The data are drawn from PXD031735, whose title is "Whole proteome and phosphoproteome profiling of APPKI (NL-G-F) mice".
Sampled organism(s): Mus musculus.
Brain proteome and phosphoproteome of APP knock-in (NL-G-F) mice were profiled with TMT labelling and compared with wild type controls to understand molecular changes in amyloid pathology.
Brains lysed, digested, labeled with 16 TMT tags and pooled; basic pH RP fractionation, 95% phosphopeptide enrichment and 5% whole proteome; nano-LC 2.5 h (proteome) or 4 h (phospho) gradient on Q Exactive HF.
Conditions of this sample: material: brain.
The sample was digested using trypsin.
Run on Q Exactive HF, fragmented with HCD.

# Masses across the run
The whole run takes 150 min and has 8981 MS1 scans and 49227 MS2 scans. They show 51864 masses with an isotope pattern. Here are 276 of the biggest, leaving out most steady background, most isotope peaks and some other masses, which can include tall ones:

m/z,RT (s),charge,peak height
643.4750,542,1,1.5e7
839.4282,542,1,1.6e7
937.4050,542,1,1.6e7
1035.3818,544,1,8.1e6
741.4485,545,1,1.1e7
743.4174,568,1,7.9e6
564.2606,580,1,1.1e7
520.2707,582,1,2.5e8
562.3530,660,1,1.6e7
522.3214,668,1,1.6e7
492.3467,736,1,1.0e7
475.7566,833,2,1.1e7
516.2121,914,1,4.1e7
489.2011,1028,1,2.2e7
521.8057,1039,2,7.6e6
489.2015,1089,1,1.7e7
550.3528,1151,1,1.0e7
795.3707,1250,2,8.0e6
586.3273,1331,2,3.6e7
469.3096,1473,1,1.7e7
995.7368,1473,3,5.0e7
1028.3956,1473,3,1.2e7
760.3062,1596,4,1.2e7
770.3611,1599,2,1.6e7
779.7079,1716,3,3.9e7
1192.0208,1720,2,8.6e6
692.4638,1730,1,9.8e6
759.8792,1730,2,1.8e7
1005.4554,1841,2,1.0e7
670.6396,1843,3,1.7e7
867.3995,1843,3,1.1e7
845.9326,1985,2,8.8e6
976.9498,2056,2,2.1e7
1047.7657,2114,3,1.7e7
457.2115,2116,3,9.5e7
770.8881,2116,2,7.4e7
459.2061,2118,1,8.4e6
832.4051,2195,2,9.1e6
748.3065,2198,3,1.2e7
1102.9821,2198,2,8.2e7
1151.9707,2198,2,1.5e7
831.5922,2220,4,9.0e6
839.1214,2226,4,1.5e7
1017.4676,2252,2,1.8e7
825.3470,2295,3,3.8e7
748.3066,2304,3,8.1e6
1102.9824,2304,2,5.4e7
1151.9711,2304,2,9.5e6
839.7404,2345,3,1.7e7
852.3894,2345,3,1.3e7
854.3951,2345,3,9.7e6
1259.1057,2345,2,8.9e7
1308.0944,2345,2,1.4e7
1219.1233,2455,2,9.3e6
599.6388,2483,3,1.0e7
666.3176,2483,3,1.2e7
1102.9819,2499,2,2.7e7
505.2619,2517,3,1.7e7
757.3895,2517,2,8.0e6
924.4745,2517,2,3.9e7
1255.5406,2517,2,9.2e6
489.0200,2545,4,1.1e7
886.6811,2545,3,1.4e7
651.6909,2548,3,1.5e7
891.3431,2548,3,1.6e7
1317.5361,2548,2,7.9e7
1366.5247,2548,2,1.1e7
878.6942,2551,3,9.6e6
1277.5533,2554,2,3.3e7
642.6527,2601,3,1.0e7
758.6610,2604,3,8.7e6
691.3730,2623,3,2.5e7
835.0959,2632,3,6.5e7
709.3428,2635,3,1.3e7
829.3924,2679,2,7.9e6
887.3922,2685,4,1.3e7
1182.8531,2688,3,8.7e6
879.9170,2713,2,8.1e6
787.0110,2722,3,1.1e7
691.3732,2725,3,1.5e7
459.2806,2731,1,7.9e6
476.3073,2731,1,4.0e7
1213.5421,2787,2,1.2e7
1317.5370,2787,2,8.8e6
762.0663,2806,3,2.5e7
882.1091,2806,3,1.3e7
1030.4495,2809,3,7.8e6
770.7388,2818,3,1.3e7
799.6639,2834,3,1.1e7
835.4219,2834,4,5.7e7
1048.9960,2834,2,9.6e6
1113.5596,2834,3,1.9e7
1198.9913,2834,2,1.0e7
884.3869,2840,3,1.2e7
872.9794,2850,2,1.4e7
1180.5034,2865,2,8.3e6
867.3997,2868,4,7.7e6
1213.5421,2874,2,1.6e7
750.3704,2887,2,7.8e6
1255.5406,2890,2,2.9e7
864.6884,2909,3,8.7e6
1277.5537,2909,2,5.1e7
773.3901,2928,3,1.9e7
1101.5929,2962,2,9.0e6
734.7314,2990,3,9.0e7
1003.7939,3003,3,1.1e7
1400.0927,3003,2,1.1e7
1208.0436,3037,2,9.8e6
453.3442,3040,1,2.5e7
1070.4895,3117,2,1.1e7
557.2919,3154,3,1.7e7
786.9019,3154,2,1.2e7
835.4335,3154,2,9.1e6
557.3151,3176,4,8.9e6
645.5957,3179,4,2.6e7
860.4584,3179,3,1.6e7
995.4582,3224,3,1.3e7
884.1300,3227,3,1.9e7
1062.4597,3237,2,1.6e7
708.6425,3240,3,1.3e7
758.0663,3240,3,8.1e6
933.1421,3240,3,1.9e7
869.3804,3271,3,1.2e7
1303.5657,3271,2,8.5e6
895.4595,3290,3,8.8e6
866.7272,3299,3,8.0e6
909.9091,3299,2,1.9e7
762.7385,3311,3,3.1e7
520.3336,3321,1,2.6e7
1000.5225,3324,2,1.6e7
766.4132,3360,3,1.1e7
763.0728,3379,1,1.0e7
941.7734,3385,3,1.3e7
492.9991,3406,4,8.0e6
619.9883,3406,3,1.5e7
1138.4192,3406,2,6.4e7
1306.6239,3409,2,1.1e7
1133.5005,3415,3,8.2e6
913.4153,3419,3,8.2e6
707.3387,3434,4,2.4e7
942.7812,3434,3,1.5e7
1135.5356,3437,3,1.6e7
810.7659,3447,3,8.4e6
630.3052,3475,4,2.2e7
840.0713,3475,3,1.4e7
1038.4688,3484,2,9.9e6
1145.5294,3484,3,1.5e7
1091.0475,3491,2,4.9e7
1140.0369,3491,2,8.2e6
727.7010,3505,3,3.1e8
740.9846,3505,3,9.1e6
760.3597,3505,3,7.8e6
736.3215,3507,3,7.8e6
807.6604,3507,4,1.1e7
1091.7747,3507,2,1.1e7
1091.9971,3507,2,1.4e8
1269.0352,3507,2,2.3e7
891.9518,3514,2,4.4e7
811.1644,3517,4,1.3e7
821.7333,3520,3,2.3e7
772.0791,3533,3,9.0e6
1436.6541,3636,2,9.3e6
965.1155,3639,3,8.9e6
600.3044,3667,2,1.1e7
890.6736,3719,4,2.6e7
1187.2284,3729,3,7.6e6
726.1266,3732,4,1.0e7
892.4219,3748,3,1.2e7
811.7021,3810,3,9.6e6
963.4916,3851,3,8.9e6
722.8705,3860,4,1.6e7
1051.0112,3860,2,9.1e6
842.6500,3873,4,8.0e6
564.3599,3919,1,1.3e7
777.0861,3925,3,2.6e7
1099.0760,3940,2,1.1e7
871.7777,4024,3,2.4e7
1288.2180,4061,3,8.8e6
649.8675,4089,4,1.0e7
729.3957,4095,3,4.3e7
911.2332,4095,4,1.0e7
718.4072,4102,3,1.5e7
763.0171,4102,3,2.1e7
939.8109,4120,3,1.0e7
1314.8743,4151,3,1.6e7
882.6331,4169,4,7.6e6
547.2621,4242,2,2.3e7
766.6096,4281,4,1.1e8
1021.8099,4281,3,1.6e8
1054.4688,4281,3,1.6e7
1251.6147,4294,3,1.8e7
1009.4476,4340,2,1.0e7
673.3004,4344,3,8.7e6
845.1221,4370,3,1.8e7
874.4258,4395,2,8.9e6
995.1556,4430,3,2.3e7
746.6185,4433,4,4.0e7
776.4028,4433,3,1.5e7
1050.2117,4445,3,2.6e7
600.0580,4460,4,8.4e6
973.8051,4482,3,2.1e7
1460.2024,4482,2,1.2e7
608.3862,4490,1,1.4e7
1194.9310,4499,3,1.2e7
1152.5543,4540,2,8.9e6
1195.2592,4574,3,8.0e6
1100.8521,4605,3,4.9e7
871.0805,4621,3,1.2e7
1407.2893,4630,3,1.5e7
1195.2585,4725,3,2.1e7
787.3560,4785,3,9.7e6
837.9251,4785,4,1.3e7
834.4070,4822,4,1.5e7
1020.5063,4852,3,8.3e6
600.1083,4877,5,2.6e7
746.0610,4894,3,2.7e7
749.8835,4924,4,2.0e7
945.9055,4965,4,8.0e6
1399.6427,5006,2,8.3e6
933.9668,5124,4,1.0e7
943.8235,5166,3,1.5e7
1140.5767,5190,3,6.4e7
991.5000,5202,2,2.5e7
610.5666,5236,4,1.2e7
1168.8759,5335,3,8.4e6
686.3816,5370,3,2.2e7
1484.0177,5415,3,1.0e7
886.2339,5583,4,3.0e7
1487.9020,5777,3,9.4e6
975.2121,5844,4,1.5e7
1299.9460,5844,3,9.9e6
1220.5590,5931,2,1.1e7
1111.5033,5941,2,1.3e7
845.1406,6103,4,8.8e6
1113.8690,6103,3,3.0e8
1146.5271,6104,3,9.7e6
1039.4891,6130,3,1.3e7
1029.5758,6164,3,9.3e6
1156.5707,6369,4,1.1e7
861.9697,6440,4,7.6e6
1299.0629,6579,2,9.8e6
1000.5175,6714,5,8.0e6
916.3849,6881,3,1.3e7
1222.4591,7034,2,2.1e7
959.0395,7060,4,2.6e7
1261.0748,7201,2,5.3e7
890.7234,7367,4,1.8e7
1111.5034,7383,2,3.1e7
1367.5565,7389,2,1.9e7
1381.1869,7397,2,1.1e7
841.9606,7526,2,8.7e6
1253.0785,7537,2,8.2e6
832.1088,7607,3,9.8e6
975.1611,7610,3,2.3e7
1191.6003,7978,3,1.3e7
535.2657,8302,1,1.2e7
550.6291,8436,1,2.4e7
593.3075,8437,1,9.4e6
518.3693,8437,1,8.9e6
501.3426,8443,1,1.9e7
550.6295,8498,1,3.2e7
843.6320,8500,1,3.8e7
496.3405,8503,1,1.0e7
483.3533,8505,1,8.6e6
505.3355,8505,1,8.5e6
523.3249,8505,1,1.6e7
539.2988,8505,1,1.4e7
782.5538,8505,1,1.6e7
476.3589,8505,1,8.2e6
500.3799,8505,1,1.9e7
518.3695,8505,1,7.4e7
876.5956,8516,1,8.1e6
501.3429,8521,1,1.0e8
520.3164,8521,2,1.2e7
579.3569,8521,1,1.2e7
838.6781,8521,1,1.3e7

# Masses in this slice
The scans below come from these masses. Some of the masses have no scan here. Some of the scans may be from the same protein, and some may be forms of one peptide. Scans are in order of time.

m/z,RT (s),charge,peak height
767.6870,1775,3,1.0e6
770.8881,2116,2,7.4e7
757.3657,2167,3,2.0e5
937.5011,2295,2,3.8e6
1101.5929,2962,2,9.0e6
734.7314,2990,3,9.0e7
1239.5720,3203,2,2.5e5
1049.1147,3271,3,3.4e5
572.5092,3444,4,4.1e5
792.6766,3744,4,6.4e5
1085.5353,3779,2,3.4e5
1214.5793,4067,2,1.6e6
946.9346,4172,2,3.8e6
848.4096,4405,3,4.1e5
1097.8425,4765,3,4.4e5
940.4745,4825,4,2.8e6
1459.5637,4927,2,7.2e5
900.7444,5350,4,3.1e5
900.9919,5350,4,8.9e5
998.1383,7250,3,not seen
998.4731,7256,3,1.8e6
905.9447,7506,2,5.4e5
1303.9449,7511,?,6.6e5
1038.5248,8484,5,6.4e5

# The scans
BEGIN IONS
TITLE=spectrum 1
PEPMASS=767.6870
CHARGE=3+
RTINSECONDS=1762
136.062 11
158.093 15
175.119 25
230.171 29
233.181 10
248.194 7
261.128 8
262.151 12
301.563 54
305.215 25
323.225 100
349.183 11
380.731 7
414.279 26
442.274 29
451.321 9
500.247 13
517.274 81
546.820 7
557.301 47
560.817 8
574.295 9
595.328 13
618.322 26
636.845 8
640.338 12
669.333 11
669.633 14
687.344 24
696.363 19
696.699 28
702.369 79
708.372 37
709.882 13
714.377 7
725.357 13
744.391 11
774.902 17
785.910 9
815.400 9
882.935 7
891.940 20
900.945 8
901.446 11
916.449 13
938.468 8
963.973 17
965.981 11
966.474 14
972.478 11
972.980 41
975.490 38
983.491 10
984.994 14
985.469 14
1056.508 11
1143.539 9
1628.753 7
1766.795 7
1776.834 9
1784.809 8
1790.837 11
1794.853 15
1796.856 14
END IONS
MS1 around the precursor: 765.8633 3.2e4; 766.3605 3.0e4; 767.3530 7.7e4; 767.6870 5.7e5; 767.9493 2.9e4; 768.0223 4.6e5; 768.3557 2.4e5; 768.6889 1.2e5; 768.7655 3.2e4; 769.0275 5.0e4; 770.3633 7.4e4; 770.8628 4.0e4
Interpretation: unidentified

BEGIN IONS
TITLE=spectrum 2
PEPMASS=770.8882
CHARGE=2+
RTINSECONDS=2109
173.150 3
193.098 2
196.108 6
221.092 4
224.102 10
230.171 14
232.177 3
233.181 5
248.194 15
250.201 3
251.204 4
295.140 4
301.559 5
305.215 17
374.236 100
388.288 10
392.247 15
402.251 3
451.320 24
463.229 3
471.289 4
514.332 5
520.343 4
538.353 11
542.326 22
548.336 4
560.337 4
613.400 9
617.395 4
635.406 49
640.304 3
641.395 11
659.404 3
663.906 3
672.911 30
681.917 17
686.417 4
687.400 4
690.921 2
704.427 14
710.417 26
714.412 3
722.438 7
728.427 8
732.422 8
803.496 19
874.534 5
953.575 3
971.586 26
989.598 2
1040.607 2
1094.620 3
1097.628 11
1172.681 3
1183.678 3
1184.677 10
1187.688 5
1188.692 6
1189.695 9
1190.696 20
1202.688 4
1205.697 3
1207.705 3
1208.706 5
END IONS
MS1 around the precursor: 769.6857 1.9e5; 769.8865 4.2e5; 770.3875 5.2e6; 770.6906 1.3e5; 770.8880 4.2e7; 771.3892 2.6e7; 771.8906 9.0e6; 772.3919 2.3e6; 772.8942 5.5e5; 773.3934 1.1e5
Interpretation: (+304.21)-S(+79.97)PAVS(+79.97)PSK(+304.21) (almost certain, 99%)
From: Beta-adducin (Add2, Q9QYB8)
Assignments: 305.22 intact tag, 402.25 y5-H3PO4++, 451.32 y1, 471.29 b2-H3PO4, 520.34 y2-H2O, 538.35 y2, 542.33 b3-H3PO4, 617.40 y3-H2O, 635.41 y3, 640.30 b3, 641.40 b4-H3PO4, 704.43 y4-H3PO4, 803.50 y5-H3PO4, 874.53 y6-H3PO4, 971.59 y7-H3PO4

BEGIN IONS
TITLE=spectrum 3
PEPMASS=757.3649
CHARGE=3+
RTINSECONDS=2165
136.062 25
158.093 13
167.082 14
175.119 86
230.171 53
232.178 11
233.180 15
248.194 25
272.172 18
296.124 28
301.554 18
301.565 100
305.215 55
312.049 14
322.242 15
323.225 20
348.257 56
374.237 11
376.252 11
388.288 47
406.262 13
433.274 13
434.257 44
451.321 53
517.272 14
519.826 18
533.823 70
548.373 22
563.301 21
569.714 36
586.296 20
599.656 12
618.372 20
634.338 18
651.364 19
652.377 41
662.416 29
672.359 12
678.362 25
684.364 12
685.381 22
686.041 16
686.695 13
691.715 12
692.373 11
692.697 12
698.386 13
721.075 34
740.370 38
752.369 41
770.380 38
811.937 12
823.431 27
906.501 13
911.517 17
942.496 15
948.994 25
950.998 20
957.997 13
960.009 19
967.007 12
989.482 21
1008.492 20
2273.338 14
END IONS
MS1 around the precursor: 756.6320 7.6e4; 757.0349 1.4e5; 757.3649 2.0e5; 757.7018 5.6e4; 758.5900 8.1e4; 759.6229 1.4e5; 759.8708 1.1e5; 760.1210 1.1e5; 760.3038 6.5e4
Interpretation: (+304.21)-EEAK(+304.21)PAS(+79.97)PSS(+79.97)VQDR with an M+1 precursor (highly likely, 85%); or (+304.21)-EEAK(+304.21)PAS(+79.97)PS(+79.97)SVQDR with an M+1 precursor (less likely, 5%)
From: Transport and Golgi organization protein 1 homolog (Mia3, Q8BI84)
Assignments (best match): 158.09 y1-NH3, 175.12 y1, 305.22 intact tag, 406.26 a1, 434.26 b1, 517.27 y4, 533.82 b4++, 563.30 b2, 586.30 y5-H3PO4, 634.34 b3, 652.38 b7-H3PO4++, 770.38 y7-H3PO4

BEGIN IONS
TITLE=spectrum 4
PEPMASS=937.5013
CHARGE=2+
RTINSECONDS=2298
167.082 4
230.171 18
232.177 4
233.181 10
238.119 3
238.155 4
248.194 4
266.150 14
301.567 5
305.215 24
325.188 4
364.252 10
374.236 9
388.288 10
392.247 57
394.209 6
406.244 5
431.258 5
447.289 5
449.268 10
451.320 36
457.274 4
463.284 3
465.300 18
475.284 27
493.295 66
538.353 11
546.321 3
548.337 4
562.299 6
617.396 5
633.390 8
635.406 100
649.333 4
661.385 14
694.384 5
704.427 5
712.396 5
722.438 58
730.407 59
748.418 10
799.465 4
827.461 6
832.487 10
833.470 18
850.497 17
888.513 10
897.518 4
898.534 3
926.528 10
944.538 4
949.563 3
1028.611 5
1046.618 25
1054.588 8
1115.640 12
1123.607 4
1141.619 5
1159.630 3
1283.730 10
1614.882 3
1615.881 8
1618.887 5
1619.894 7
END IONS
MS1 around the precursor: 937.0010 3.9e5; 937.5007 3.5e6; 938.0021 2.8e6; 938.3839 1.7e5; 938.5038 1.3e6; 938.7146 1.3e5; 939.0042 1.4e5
Interpretation: (+304.21)-STPAS(+79.97)PVQSPSK(+304.21) (almost certain, 99%)
From: Beta-adducin (Add2, Q9QYB8)
Assignments: 305.22 intact tag, 325.19 internal PVQ, 364.25 a1, 392.25 b1, 451.32 y1, 465.30 a2, 475.28 y6++, 493.30 b2, 538.35 y2, 617.40 y3-H2O, 633.39 a4, 635.41 y3, 661.39 b4, 704.43 y4-H2O, 722.44 y4, 730.41 b5-H3PO4, 827.46 b6-H3PO4, 832.49 y5-H2O, 833.47 y5-NH3, 850.50 y5, 888.51 prec-H3PO4++, 926.53 b7-H3PO4, 949.56 y6, 1028.61 y7-H2O, 1046.62 y7, 1054.59 b8-H3PO4, 1115.64 y8-H3PO4, 1141.62 b9-H3PO4, 1283.73 y10-H3PO4

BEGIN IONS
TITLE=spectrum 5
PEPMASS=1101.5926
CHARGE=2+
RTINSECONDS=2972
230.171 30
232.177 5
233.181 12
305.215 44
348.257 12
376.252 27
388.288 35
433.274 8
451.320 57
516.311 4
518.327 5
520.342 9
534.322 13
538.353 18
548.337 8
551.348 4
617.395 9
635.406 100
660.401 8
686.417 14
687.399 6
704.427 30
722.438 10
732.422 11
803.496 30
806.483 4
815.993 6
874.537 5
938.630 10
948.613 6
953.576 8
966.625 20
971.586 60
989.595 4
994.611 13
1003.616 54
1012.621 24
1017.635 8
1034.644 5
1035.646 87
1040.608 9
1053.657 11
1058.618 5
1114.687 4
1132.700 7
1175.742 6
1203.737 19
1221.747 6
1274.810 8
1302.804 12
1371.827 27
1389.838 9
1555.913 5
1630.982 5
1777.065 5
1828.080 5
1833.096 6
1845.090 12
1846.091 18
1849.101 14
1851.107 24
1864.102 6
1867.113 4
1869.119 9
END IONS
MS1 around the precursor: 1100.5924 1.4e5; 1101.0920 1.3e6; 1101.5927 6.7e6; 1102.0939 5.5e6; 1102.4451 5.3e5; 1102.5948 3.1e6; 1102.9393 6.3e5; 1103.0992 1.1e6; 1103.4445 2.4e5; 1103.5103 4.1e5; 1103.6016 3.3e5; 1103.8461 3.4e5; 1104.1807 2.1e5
Against scan 2, the neutral mass is about 661.41 Da heavier. Shared peaks include scan 2's y1, y2 and y3.
Interpretation: (+304.21)-AGTK(+304.21)S(+79.97)PAVS(+79.97)PSK(+304.21) (almost certain, 98%)
From: Beta-adducin (Add2, Q9QYB8)
Assignments: 305.22 intact tag, 348.26 a1, 376.25 b1, 433.27 b2, 451.32 y1, 516.31 b3-H2O, 520.34 y2-H2O, 534.32 b3, 538.35 y2, 617.40 y3-H2O, 635.41 y3, 704.43 y4-H3PO4, 803.50 y5-H3PO4, 874.54 y6-H3PO4, 938.63 a4, 948.61 b4-H2O, 966.63 b4, 971.59 y7-H3PO4, 1035.65 b5-H3PO4, 1132.70 b6-H3PO4, 1203.74 b7-H3PO4, 1302.80 b8-H3PO4

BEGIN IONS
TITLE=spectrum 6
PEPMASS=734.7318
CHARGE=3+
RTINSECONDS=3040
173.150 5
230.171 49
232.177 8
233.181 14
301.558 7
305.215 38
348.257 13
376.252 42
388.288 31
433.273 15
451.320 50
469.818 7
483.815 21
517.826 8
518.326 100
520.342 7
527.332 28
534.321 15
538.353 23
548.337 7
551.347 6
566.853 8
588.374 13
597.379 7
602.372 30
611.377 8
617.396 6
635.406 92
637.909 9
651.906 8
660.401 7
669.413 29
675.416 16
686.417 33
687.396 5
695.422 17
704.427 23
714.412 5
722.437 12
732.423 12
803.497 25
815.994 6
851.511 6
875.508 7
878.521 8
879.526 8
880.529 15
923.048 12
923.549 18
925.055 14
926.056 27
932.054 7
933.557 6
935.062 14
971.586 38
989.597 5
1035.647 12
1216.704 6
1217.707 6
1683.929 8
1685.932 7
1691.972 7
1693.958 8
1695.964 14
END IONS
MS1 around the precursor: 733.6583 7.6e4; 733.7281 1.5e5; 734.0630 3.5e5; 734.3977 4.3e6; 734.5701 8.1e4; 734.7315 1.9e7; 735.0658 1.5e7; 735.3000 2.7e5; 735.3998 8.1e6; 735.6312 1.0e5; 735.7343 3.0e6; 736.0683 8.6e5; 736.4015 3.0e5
The same neutral mass as scan 5, at another charge. The peaks in common include that scan's b1, b2, b3, y1, y2 and y3.
Interpretation: (+304.21)-AGTK(+304.21)S(+79.97)PAVS(+79.97)PSK(+304.21) (almost certain, 99%)
From: Beta-adducin (Add2, Q9QYB8)
Assignments: 305.22 intact tag, 348.26 a1, 376.25 b1, 433.27 b2, 451.32 y1, 483.82 b4++, 518.33 b5-H3PO4++, 520.34 y2-H2O, 534.32 b3, 538.35 y2, 566.85 b6-H3PO4++, 602.37 b7-H3PO4++, 617.40 y3-H2O, 635.41 y3, 651.91 b8-H3PO4++, 704.43 y4-H3PO4, 803.50 y5-H3PO4, 971.59 y7-H3PO4, 1035.65 b5-H3PO4

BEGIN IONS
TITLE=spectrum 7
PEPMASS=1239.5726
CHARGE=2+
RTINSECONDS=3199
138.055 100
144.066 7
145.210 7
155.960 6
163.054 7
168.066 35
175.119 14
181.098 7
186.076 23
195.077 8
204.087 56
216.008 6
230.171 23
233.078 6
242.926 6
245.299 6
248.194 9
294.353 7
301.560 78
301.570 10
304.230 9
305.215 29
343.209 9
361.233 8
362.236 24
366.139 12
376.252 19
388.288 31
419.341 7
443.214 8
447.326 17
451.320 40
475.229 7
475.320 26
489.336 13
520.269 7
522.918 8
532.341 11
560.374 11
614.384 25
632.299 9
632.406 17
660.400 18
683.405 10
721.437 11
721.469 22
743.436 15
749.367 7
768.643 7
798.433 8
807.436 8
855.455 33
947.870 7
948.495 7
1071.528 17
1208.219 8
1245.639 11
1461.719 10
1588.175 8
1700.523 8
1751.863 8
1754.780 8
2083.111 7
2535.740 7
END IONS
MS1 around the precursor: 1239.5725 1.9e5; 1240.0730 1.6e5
Interpretation: (+304.21)-GLGQM(+15.99)TTNADTDGDS(+79.97)YK(+304.21) (almost certain, 99%)
From: Beta-adducin (Add2, Q9QYB8)
Assignments: 305.22 intact tag, 362.24 b1, 447.33 a2, 451.32 y1, 475.32 b2, 532.34 b3, 614.38 y2, 632.41 a4, 660.40 b4, 683.41 y3-H3PO4, 743.44 b5-CH4SO, 798.43 y4-H3PO4, 807.44 b5, 855.46 y5-H3PO4, 1071.53 y7-H3PO4, 1245.64 b10-CH4SO, 1461.72 b12-CH4SO

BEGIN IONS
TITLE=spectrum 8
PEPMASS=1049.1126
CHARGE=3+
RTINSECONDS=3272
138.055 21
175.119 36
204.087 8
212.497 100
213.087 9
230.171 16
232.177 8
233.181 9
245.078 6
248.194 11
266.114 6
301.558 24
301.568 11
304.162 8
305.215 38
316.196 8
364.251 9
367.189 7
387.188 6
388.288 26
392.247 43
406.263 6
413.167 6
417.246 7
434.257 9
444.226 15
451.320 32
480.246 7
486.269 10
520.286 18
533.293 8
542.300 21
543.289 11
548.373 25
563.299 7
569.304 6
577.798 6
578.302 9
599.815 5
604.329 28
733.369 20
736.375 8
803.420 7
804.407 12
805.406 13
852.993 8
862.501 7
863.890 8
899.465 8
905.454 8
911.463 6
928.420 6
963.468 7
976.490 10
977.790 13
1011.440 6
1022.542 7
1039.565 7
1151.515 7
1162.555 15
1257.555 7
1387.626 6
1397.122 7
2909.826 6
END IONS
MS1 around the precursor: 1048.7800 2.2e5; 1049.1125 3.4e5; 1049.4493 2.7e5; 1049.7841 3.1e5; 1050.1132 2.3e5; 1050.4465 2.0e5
Interpretation: (+304.21)-SPDEATAADQESEDDLS(+79.97)ASRTS(+79.97)LER with an M+1 precursor (less likely, 25%); or (+304.21)-SPDEATAADQESEDDLSAS(+79.97)RTS(+79.97)LER with an M+1 precursor (less likely, 20%); or (+304.21)-SPDEATAADQES(+79.97)EDDLSASRTS(+79.97)LER with an M+1 precursor (less likely, 20%); or (+304.21)-SPDEATAADQESEDDLSASRT(+79.97)S(+79.97)LER with an M+1 precursor (less likely, 15%)
From: FERM, ARHGEF and pleckstrin domain-containing protein 1 (Farp1, F8VPU2), if the peptide is right
Assignments (best match): 175.12 y1, 304.16 y2, 305.22 intact tag, 364.25 a1, 392.25 b1, 413.17 internal PDEA, 417.25 y3, 486.27 y4-H3PO4, 604.33 b3, 733.37 b4, 804.41 b5, 805.41 b5 13C, 905.45 b6, 928.42 y7, 976.49 b7, 1162.56 b9

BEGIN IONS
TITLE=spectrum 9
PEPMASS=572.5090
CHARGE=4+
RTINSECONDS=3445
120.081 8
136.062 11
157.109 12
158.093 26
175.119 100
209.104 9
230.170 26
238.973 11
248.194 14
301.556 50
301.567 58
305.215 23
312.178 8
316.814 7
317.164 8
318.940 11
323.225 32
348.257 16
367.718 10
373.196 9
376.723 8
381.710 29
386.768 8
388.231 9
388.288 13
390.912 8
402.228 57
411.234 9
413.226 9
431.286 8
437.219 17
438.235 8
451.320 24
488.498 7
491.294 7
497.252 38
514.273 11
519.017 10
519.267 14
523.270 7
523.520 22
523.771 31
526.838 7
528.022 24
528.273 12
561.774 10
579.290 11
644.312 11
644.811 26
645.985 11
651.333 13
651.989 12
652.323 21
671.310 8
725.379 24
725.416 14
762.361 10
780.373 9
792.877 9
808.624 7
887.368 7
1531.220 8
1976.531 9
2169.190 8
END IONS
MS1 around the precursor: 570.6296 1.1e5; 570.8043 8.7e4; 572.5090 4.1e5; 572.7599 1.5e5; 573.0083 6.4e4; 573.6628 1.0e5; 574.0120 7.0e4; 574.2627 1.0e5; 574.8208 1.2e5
Interpretation: (+304.21)-WSRS(+79.97)PS(+79.97)EGREHTTHR (almost certain, 98%)
From: Voltage-dependent P/Q-type calcium channel subunit alpha-1A (Cacna1a, P97445)
Assignments: 157.11 y1-H2O, 158.09 y1-NH3, 175.12 y1, 305.22 intact tag, 312.18 y2, 317.16 y5-H2O++, 367.72 b3++, 402.23 b4-H3PO4++, 413.23 y3, 491.29 b1, 497.25 y8++, 514.27 y4, 561.77 y9++, 644.81 y11-H3PO4++, 651.33 y5, 762.36 y6-H2O, 780.37 y6, 887.37 b11++

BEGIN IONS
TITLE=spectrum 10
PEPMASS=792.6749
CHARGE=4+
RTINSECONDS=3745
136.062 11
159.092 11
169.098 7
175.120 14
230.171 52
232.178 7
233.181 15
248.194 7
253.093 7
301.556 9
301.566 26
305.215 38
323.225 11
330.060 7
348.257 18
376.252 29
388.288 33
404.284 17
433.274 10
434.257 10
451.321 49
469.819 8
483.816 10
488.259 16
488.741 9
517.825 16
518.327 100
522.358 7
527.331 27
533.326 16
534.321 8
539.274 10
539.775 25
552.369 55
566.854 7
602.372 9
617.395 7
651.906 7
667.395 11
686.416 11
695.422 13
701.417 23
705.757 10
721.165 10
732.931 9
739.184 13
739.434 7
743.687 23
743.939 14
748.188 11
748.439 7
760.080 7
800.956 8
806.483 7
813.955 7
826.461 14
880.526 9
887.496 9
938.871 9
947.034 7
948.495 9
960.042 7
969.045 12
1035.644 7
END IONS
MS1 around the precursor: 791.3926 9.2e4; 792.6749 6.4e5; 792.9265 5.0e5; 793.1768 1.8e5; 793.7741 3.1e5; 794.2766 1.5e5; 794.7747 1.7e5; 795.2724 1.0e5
Interpretation: (+304.21)-AGTK(+304.21)S(+79.97)PAVS(+79.97)PSK(+304.21)TSEDTK(+304.21) (about even, 45%); or (+304.21)-AGTK(+304.21)S(+79.97)PAVSPSK(+304.21)TS(+79.97)EDTK(+304.21) (less likely, 20%); or (+304.21)-AGTK(+304.21)S(+79.97)PAVSPSK(+304.21)T(+79.97)SEDTK(+304.21) (less likely, 15%); or (+304.21)-AGTK(+304.21)S(+79.97)PAVSPS(+79.97)K(+304.21)TSEDTK(+304.21) (less likely, 15%)
From: Beta-adducin (Add2, Q9QYB8)
Assignments (best match): 305.22 intact tag, 348.26 a1, 376.25 b1, 433.27 b2, 451.32 y1, 483.82 b4++, 518.33 b5-H3PO4++, 534.32 b3, 552.37 y2, 566.85 b6-H3PO4++, 602.37 b7-H3PO4++, 617.40 internal PSK(+304.21), 651.91 b8-H3PO4++, 667.40 y3, 800.96 y9++, 969.05 y13-H3PO4++, 1035.64 b5-H3PO4

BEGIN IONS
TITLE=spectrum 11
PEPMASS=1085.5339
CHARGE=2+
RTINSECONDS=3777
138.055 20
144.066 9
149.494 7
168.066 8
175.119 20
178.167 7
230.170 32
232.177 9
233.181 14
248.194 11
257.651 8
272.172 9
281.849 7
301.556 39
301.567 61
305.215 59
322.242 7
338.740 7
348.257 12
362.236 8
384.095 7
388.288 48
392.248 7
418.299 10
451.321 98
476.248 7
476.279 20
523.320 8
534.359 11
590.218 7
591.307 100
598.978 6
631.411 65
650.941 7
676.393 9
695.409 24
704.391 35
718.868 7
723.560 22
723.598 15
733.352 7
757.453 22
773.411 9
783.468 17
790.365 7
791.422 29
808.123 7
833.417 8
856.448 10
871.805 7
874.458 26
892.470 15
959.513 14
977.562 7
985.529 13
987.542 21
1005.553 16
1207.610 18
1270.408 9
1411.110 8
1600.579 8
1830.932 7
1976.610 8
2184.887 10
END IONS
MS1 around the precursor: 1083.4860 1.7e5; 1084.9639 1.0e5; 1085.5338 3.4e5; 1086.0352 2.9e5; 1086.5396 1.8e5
Interpretation: (+304.21)-GNDLSTISDTS(+79.97)PM(+15.99)K(+304.21) (highly likely, 85%); or (+304.21)-GNDLSTISDT(+79.97)SPM(+15.99)K(+304.21) (less likely, 15%)
From: Voltage-dependent P/Q-type calcium channel subunit alpha-1A (Cacna1a, P97445)
Assignments (best match): 305.22 intact tag, 362.24 b1, 451.32 y1, 476.28 b2, 534.36 y2-CH4SO, 591.31 b3, 631.41 y3-CH4SO, 676.39 a4, 695.41 y3, 704.39 b4, 773.41 b5-H2O, 791.42 b5, 874.46 b6-H2O, 892.47 b6, 977.56 a7, 987.54 b7-H2O, 1005.55 b7, 1207.61 b9

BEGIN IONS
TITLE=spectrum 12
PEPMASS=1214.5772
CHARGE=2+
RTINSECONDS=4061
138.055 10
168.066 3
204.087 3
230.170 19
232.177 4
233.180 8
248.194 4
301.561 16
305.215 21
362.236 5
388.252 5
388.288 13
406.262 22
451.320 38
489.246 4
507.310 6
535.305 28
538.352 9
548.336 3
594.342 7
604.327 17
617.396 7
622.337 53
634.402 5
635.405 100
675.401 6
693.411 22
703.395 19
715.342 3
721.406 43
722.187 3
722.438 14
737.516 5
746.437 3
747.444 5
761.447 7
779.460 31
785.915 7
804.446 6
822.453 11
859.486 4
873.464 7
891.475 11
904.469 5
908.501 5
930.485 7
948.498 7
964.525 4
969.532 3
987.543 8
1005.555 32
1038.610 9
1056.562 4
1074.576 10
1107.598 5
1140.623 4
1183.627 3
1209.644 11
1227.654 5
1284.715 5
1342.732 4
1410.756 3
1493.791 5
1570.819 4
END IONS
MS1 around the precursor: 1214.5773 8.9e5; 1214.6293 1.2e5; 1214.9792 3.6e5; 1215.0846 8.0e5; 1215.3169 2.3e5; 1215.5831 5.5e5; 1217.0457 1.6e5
Interpretation: (+304.21)-TESVTS(+79.97)GPLS(+79.97)PEGSPSK(+304.21) (almost certain, 98%)
From: Beta-adducin (Add2, Q9QYB8)
Assignments: 305.22 intact tag, 406.26 b1, 451.32 y1, 507.31 a2, 535.31 b2, 538.35 y2, 594.34 a3, 604.33 b3-H2O, 617.40 y3-H2O, 622.34 b3, 635.41 y3, 693.41 a4, 703.40 b4-H2O, 721.41 b4, 722.44 y4, 761.45 y5-H2O, 779.46 y5, 804.45 b5-H2O, 822.45 b5, 891.48 b6-H3PO4, 908.50 y6, 948.50 b7-H3PO4, 987.54 y7-H2O, 1005.56 y7, 1074.58 y8-H3PO4, 1284.72 y10-H3PO4

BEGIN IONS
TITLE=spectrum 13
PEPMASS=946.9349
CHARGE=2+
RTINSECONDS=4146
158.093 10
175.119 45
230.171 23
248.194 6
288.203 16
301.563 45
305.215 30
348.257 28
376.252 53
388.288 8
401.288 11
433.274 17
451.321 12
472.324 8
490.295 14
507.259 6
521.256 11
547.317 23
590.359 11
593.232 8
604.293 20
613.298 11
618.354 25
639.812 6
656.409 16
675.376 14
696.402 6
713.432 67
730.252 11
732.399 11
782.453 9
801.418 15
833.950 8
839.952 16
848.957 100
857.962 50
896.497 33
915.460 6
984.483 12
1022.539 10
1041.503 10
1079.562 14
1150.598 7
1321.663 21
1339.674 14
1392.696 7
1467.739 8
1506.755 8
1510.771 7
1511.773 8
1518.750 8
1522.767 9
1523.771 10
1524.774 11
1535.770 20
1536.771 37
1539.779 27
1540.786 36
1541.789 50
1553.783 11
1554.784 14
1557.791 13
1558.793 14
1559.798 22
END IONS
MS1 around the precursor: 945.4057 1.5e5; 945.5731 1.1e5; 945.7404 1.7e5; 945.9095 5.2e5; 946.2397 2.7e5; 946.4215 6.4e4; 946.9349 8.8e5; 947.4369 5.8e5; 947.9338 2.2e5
Interpretation: (+304.21)-AGGGAGGS(+79.97)GGS(+79.97)GPSAILR (almost certain, 99%)
From: Voltage-dependent calcium channel gamma-8 subunit (Cacng8, Q8VHW2)
Assignments: 158.09 y1-NH3, 175.12 y1, 288.20 y2, 305.22 intact tag, 348.26 a1, 376.25 b1, 401.29 y3, 433.27 b2, 472.32 y4, 490.30 b3, 547.32 b4, 590.36 a5, 618.35 b5, 656.41 y6, 675.38 b6, 696.40 y7-NH3, 713.43 y7, 732.40 b7, 782.45 y8-H3PO4, 801.42 b8-H3PO4, 896.50 y10-H3PO4, 915.46 b10-H3PO4

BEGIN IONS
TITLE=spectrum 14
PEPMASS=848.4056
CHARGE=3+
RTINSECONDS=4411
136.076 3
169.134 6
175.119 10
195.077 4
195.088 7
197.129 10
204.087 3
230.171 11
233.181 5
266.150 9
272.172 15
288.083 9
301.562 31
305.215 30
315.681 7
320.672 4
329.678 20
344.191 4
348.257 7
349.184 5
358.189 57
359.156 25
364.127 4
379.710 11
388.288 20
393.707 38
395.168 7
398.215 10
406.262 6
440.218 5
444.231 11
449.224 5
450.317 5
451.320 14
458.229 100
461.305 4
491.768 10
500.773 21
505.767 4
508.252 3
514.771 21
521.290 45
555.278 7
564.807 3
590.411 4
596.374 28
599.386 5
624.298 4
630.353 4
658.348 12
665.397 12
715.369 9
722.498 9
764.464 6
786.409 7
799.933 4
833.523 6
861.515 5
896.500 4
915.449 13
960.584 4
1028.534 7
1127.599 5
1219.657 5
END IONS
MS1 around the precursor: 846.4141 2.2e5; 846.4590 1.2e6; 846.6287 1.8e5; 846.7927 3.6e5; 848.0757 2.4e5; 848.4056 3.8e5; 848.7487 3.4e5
Interpretation: no reliable match

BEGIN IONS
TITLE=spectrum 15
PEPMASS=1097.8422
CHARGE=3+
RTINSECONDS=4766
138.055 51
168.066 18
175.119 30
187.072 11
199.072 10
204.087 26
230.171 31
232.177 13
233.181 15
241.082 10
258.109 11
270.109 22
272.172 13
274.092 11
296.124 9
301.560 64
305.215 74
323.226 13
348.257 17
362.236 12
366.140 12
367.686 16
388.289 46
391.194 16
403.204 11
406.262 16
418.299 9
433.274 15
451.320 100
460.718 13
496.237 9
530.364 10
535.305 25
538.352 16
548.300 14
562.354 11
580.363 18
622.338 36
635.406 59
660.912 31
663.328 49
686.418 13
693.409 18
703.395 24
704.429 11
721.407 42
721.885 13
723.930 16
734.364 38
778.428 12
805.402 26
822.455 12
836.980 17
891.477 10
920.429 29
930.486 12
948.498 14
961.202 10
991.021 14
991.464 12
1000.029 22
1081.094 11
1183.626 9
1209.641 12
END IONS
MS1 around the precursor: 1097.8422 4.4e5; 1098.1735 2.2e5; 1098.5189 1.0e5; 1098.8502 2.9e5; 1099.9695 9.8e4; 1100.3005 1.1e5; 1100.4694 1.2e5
Compared with scan 12, the neutral mass is about 863.36 Da heavier. Recurring here: that scan's b1, b2, b3, b4, b5, y1, y2 and y3.
Interpretation: (+304.21)-TESVTS(+79.97)GPLS(+79.97)PEGS(+79.97)PSK(+304.21)S(+79.97)PSK(+304.21) (highly likely, 85%); or (+304.21)-TESVTS(+79.97)GPLS(+79.97)PEGS(+79.97)PS(+79.97)K(+304.21)SPSK(+304.21) (less likely, 10%)
From: Beta-adducin (Add2, Q9QYB8)
Assignments (best match): 305.22 intact tag, 406.26 b1, 451.32 y1, 535.31 b2, 538.35 y2, 622.34 b3, 635.41 y3, 660.91 y7-H3PO4++, 693.41 a4, 703.40 b4-H2O, 704.43 y4-H3PO4, 721.41 b4, 822.46 b5, 891.48 b6-H3PO4, 948.50 b7-H3PO4

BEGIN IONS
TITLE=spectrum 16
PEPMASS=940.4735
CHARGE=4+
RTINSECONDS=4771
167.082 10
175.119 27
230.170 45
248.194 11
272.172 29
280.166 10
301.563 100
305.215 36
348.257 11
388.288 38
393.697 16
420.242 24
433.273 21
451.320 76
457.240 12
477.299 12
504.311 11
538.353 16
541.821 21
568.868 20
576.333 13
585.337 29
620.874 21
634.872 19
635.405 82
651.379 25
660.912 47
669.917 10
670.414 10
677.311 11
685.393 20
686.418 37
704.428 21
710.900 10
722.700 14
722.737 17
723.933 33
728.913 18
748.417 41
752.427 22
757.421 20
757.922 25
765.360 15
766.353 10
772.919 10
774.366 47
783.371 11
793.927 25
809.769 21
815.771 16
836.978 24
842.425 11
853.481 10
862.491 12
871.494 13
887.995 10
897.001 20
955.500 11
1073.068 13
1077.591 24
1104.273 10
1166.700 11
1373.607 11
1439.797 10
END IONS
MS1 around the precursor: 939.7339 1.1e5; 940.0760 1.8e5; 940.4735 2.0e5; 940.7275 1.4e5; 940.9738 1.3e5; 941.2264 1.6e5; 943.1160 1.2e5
Against scan 15, the neutral mass is about 467.36 Da heavier. Shared peaks include scan 15's y1, y2 and y3.
Interpretation: (+304.21)-DK(+304.21)TESVTSGPLS(+79.97)PEGS(+79.97)PSK(+304.21)S(+79.97)PSK(+304.21) (highly likely, 95%)
From: Beta-adducin (Add2, Q9QYB8)
Assignments: 305.22 intact tag, 420.24 b1, 451.32 y1, 477.30 b3++, 538.35 y2, 541.82 b4++, 568.87 y5-H3PO4++, 576.33 b5-H2O++, 585.34 b5++, 634.87 b6++, 635.41 y3, 660.91 y7-H3PO4++, 685.39 b7++, 704.43 y4-H3PO4, 728.91 b8++, 748.42 b9-H2O++, 757.42 b9++, 757.92 b9++ 13C, 772.92 y9-H3PO4++, 853.48 b11-H2O++, 862.49 b11++, 897.00 b12-H3PO4++, 1439.80 b8-NH3

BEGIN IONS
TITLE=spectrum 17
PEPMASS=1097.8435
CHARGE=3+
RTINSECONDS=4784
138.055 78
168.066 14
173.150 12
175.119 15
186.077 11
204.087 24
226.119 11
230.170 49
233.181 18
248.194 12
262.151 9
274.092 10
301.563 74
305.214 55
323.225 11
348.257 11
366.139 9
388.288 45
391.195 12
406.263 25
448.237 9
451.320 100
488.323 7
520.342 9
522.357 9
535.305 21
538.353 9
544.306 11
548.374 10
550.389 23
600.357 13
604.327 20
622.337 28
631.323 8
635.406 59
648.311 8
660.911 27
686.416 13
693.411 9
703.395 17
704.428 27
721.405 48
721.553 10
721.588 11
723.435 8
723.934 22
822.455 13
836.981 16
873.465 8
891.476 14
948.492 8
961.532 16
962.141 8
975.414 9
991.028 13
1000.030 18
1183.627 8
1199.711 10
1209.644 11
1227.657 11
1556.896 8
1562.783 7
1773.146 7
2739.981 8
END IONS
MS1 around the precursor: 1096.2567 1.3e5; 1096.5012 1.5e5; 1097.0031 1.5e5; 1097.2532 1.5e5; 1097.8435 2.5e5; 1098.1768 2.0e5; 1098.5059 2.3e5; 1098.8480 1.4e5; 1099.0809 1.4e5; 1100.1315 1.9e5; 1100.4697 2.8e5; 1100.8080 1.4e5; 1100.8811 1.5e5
The same precursor as scan 15 and at about the same time. The peaks in common include scan 15's b1, b2, b3, b4, b5, y1, y2 and y3.
Interpretation: (+304.21)-TESVTS(+79.97)GPLS(+79.97)PEGS(+79.97)PSK(+304.21)S(+79.97)PSK(+304.21) (highly likely, 90%)
From: Beta-adducin (Add2, Q9QYB8)
Assignments: 305.21 intact tag, 406.26 b1, 451.32 y1, 520.34 y2-H2O, 535.31 b2, 538.35 y2, 604.33 b3-H2O, 622.34 b3, 635.41 y3, 660.91 y7-H3PO4++, 693.41 a4, 703.40 b4-H2O, 704.43 y4-H3PO4, 721.41 b4, 822.46 b5, 891.48 b6-H3PO4, 948.49 b7-H3PO4

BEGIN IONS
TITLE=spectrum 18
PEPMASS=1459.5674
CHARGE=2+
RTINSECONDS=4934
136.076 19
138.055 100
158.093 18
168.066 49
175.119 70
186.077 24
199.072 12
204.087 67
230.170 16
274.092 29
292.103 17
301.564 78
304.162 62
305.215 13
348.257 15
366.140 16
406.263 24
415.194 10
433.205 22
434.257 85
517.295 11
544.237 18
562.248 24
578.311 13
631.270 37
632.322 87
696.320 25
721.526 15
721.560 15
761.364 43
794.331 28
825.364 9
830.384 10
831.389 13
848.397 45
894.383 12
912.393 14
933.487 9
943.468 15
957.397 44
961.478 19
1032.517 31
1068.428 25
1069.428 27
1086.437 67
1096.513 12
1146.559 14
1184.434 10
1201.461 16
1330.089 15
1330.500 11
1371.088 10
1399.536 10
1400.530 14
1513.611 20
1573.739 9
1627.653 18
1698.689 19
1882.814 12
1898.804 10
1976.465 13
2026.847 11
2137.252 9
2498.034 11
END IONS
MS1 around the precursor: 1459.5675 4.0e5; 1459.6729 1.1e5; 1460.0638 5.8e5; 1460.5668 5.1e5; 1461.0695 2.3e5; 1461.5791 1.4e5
Interpretation: (+304.21)-EM(+15.99)DESLANLS(+79.97)EDEYYS(+79.97)EEER (almost certain, 98%)
From: Lysine-specific histone demethylase 1A (Kdm1a, Q6ZQ88)
Assignments: 136.08 imm Y, 158.09 y1-NH3, 175.12 y1, 304.16 y2, 305.22 intact tag, 406.26 a1, 415.19 y3-H2O, 433.21 y3, 434.26 b1, 517.30 b2-CH4SO, 544.24 y4-H2O, 562.25 y4, 631.27 y5-H3PO4, 632.32 b3-CH4SO, 696.32 b3, 761.36 b4-CH4SO, 794.33 y6-H3PO4, 825.36 b4, 848.40 b5-CH4SO, 894.38 b5-H2O, 912.39 b5, 957.40 y7-H3PO4, 961.48 b6-CH4SO, 1032.52 b7-CH4SO, 1086.44 y8-H3PO4, 1096.51 b7, 1146.56 b8-CH4SO, 1201.46 y9-H3PO4, 1330.50 y10-H3PO4

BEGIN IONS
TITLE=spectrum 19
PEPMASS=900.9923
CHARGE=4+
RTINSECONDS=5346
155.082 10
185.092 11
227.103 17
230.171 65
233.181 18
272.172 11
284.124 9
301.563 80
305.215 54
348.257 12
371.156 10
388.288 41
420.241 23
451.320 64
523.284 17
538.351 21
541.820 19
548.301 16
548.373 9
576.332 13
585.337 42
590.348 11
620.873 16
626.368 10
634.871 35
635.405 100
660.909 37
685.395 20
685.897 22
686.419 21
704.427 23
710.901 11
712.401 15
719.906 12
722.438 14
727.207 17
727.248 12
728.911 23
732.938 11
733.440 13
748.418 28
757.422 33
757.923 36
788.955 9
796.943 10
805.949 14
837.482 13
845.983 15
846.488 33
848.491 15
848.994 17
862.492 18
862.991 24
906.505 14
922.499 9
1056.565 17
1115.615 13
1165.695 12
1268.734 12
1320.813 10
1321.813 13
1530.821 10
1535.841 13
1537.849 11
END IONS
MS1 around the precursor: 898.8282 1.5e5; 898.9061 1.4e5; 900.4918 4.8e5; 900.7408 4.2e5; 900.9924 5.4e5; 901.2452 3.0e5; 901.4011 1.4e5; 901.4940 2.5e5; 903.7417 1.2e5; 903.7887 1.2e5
Interpretation: (+304.21)-DK(+304.21)TESVTSGPLSPEGSPS(+79.97)K(+304.21)SPSK(+304.21) with an M+2 precursor (more likely than not, 70%); or (+304.21)-DK(+304.21)TESVTSGPLSPEGSPSK(+304.21)S(+79.97)PSK(+304.21) with an M+2 precursor (less likely, 25%)
From: Beta-adducin (Add2, Q9QYB8)
Assignments (best match): 155.08 internal GP, 185.09 internal SP, 227.10 internal PE, 284.12 internal PEG, 305.22 intact tag, 371.16 internal SPEG, 420.24 b1, 451.32 y1, 538.35 y2, 541.82 b4++, 576.33 b5-H2O++, 585.34 b5++, 634.87 b6++, 635.41 y3, 660.91 y7-H3PO4++, 685.40 b7++, 685.90 b7++ 13C, 704.43 y4-H2O, 719.91 b8-H2O++, 722.44 y4, 728.91 b8++, 732.94 y9-H3PO4++, 733.44 y9-H3PO4++ 13C, 748.42 b9-H2O++, 757.42 b9++, 757.92 b9++ 13C, 796.94 b10-H2O++, 805.95 b10++, 845.98 y11-H3PO4++, 846.49 y11-H3PO4++ 13C, 862.49 b11++, 862.99 b11++ 13C, 1268.73 b6, 1320.81 y7-H3PO4, 1321.81 y7-H3PO4 13C

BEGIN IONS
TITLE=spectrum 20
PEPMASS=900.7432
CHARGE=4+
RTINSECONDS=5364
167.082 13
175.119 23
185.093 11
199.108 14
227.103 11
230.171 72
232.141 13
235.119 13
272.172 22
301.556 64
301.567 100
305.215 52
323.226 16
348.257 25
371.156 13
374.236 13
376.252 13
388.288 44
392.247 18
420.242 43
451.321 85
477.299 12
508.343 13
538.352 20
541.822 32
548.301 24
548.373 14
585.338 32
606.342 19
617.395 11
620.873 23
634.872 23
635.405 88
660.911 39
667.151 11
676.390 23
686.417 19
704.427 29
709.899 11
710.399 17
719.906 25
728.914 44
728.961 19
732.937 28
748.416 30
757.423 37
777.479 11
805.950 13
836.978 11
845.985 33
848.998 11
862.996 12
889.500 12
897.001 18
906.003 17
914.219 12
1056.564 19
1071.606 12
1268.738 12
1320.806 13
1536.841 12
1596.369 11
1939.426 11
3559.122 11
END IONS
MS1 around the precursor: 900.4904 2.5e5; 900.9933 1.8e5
Interpretation: (+304.21)-DK(+304.21)TESVTSGPLSPEGSPSK(+304.21)S(+79.97)PSK(+304.21) with an M+1 precursor (highly likely, 95%)
From: Beta-adducin (Add2, Q9QYB8)
Assignments: 167.08 internal SP-H2O, 185.09 internal SP, 199.11 internal PE-CO, 227.10 internal PE, 305.22 intact tag, 371.16 internal SPEG, 392.25 a1, 420.24 b1, 451.32 y1, 477.30 b3++, 538.35 y2, 541.82 b4++, 585.34 b5++, 617.40 y3-H2O, 634.87 b6++, 635.41 y3, 660.91 y7-H3PO4++, 676.39 b7-H2O++, 704.43 y4-H3PO4, 709.90 y7++, 710.40 y7++ 13C, 719.91 b8-H2O++, 728.91 b8++, 732.94 y9-H3PO4++, 748.42 b9-H2O++, 757.42 b9++, 805.95 b10++, 845.99 y11-H3PO4++, 889.50 y12-H3PO4++, 897.00 b12-H2O++, 906.00 b12++, 1268.74 b6, 1320.81 y7-H3PO4

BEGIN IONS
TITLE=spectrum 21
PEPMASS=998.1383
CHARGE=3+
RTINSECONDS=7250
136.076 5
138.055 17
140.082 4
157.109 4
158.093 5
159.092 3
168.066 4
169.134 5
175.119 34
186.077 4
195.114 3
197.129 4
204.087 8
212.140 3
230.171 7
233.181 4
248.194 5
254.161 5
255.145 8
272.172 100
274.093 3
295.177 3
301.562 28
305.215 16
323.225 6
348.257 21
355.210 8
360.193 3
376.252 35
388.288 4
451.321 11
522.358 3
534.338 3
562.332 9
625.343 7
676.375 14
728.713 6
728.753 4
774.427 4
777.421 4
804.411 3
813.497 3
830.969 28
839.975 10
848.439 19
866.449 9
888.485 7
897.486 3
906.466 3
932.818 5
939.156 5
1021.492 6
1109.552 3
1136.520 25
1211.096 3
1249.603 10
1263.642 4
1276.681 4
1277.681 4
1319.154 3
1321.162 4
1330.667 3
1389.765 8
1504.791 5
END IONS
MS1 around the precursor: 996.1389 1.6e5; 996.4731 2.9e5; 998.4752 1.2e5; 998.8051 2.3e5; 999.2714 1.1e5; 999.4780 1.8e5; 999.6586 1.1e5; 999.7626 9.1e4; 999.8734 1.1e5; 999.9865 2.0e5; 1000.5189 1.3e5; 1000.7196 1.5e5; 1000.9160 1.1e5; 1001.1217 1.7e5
Interpretation: (+304.21)-AWNTEDDLPVY(+79.97)LARPGSAAQT(+79.97)PR (highly likely, 95%)
From: Dihydropyrimidinase-related protein 1 (Crmp1, Q6P1J1)
Assignments: 136.08 imm Y, 157.11 y1-H2O, 158.09 y1-NH3, 159.09 imm W, 169.13 internal PV-CO, 175.12 y1, 197.13 internal PV, 254.16 y2-H2O, 255.15 y2-NH3, 272.17 y2, 305.22 intact tag, 348.26 a1, 355.21 y3-H3PO4, 376.25 b1, 534.34 a2, 562.33 b2, 625.34 y6-H3PO4, 676.38 b3, 777.42 b4, 866.45 y9-H3PO4, 906.47 b5, 1021.49 b6, 1136.52 b7, 1249.60 b8

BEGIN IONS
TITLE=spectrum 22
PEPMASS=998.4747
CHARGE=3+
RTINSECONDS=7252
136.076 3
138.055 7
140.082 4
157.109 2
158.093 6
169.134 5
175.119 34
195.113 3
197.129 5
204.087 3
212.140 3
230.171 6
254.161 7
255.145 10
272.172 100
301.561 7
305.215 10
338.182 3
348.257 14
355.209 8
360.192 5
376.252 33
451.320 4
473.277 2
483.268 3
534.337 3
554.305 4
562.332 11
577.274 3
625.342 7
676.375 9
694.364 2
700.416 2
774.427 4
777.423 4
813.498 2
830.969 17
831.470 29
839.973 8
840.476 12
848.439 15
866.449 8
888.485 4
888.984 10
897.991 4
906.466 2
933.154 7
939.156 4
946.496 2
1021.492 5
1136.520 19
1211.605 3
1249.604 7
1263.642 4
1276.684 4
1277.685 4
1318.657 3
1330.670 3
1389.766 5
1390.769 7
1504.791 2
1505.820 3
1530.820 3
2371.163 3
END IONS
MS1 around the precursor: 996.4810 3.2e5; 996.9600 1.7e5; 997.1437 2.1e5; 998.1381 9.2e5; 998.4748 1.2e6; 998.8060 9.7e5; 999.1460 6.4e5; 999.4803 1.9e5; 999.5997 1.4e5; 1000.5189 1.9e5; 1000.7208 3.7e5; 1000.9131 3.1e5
Interpretation: (+304.21)-AWNTEDDLPVY(+79.97)LARPGSAAQT(+79.97)PR with an M+1 precursor (highly likely, 95%)
From: Dihydropyrimidinase-related protein 1 (Crmp1, Q6P1J1)
Assignments: 136.08 imm Y, 157.11 y1-H2O, 158.09 y1-NH3, 169.13 internal PV-CO, 175.12 y1, 197.13 internal PV, 254.16 y2-H2O, 255.15 y2-NH3, 272.17 y2, 305.22 intact tag, 348.26 a1, 355.21 y3-H3PO4, 376.25 b1, 483.27 y4-H3PO4, 534.34 a2, 554.31 y5-H3PO4, 562.33 b2, 625.34 y6-H3PO4, 676.38 b3, 777.42 b4, 866.45 y9-H3PO4, 906.47 b5, 1021.49 b6, 1136.52 b7, 1249.60 b8

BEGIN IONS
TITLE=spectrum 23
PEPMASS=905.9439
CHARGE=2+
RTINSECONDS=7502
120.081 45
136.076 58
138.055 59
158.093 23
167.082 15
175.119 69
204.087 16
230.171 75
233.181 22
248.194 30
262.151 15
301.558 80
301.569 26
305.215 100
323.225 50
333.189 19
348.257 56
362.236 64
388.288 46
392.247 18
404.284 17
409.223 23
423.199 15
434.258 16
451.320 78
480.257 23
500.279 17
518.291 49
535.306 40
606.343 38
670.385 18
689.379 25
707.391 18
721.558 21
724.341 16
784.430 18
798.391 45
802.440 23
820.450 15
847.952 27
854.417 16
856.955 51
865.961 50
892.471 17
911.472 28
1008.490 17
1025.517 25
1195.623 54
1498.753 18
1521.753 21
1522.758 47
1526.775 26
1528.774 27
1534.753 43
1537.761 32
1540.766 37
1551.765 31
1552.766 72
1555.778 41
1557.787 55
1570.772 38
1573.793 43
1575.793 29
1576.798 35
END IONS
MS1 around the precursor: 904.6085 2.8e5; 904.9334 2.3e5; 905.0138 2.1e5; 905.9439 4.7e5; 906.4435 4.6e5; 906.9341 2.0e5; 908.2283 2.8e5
Interpretation: (+304.21)-GSS(+79.97)GLNLGNFFASR (highly likely, 90%); or (+304.21)-GS(+79.97)SGLNLGNFFASR (less likely, 10%)
From: Peptidyl-glycine alpha-amidating monooxygenase (Pam, P97467)
Assignments (best match): 120.08 imm F, 158.09 y1-NH3, 175.12 y1, 262.15 y2, 305.22 intact tag, 333.19 y3, 362.24 b1, 480.26 y4, 518.29 b3-H3PO4, 724.34 y6-NH3, 798.39 y7, 802.44 b6-H3PO4, 856.96 prec-H3PO4++, 911.47 y8, 1008.49 y9-NH3, 1025.52 y9, 1195.62 y11

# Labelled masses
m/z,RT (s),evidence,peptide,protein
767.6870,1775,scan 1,unknown,-
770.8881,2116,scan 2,(+304.21)-S(+79.97)PAVS(+79.97)PSK(+304.21),Add2
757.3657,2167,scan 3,(+304.21)-EEAK(+304.21)PAS(+79.97)PSS(+79.97)VQDR with an M+1 precursor (site uncertain),Mia3
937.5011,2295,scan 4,(+304.21)-STPAS(+79.97)PVQSPSK(+304.21),Add2
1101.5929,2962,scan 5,(+304.21)-AGTK(+304.21)S(+79.97)PAVS(+79.97)PSK(+304.21),Add2
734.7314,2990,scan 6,(+304.21)-AGTK(+304.21)S(+79.97)PAVS(+79.97)PSK(+304.21),Add2
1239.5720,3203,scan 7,(+304.21)-GLGQM(+15.99)TTNADTDGDS(+79.97)YK(+304.21),Add2
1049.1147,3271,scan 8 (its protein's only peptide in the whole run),(+304.21)-SPDEATAADQESEDDLS(+79.97)ASRTS(+79.97)LER with an M+1 precursor (only a guess),"Farp1, if the peptide is right (rests on one peptide)"
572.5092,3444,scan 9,(+304.21)-WSRS(+79.97)PS(+79.97)EGREHTTHR,Cacna1a
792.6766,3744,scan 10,(+304.21)-AGTK(+304.21)S(+79.97)PAVS(+79.97)PSK(+304.21)TSEDTK(+304.21) (site uncertain),Add2
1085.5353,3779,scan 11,(+304.21)-GNDLSTISDTS(+79.97)PM(+15.99)K(+304.21) (site uncertain),Cacna1a
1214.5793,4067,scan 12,(+304.21)-TESVTS(+79.97)GPLS(+79.97)PEGSPSK(+304.21),Add2
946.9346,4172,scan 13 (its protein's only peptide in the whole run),(+304.21)-AGGGAGGS(+79.97)GGS(+79.97)GPSAILR,Cacng8 (rests on one peptide)
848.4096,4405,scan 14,unknown,-
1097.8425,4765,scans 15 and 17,(+304.21)-TESVTS(+79.97)GPLS(+79.97)PEGS(+79.97)PSK(+304.21)S(+79.97)PSK(+304.21),Add2
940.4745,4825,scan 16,(+304.21)-DK(+304.21)TESVTSGPLS(+79.97)PEGS(+79.97)PSK(+304.21)S(+79.97)PSK(+304.21),Add2
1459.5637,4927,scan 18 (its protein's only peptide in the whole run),(+304.21)-EM(+15.99)DESLANLS(+79.97)EDEYYS(+79.97)EEER,Kdm1a (rests on one peptide)
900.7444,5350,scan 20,(+304.21)-DK(+304.21)TESVTSGPLSPEGSPSK(+304.21)S(+79.97)PSK(+304.21) with an M+1 precursor,Add2
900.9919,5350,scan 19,(+304.21)-DK(+304.21)TESVTSGPLSPEGSPS(+79.97)K(+304.21)SPSK(+304.21) with an M+2 precursor (site uncertain),Add2
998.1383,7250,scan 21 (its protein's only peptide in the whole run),(+304.21)-AWNTEDDLPVY(+79.97)LARPGSAAQT(+79.97)PR,Crmp1 (rests on one peptide)
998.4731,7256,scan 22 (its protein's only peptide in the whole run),(+304.21)-AWNTEDDLPVY(+79.97)LARPGSAAQT(+79.97)PR with an M+1 precursor,Crmp1 (rests on one peptide)
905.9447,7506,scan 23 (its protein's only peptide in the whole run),(+304.21)-GSS(+79.97)GLNLGNFFASR (site uncertain),Pam (rests on one peptide)
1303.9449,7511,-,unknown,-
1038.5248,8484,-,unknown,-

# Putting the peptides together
- Scans 2, 4, 5, 6, 7, 10, 12, 15, 16, 17, 19 and 20: 8 peptides of Beta-adducin (Add2, Q9QYB8). These scans cover residues 598-627 and 664-703 of its 725 residues.
- Scans 9 and 11: 2 peptides of Voltage-dependent P/Q-type calcium channel subunit alpha-1A (Cacna1a, P97445). These scans cover residues 2061-2074 and 2197-2211 of its 2368 residues.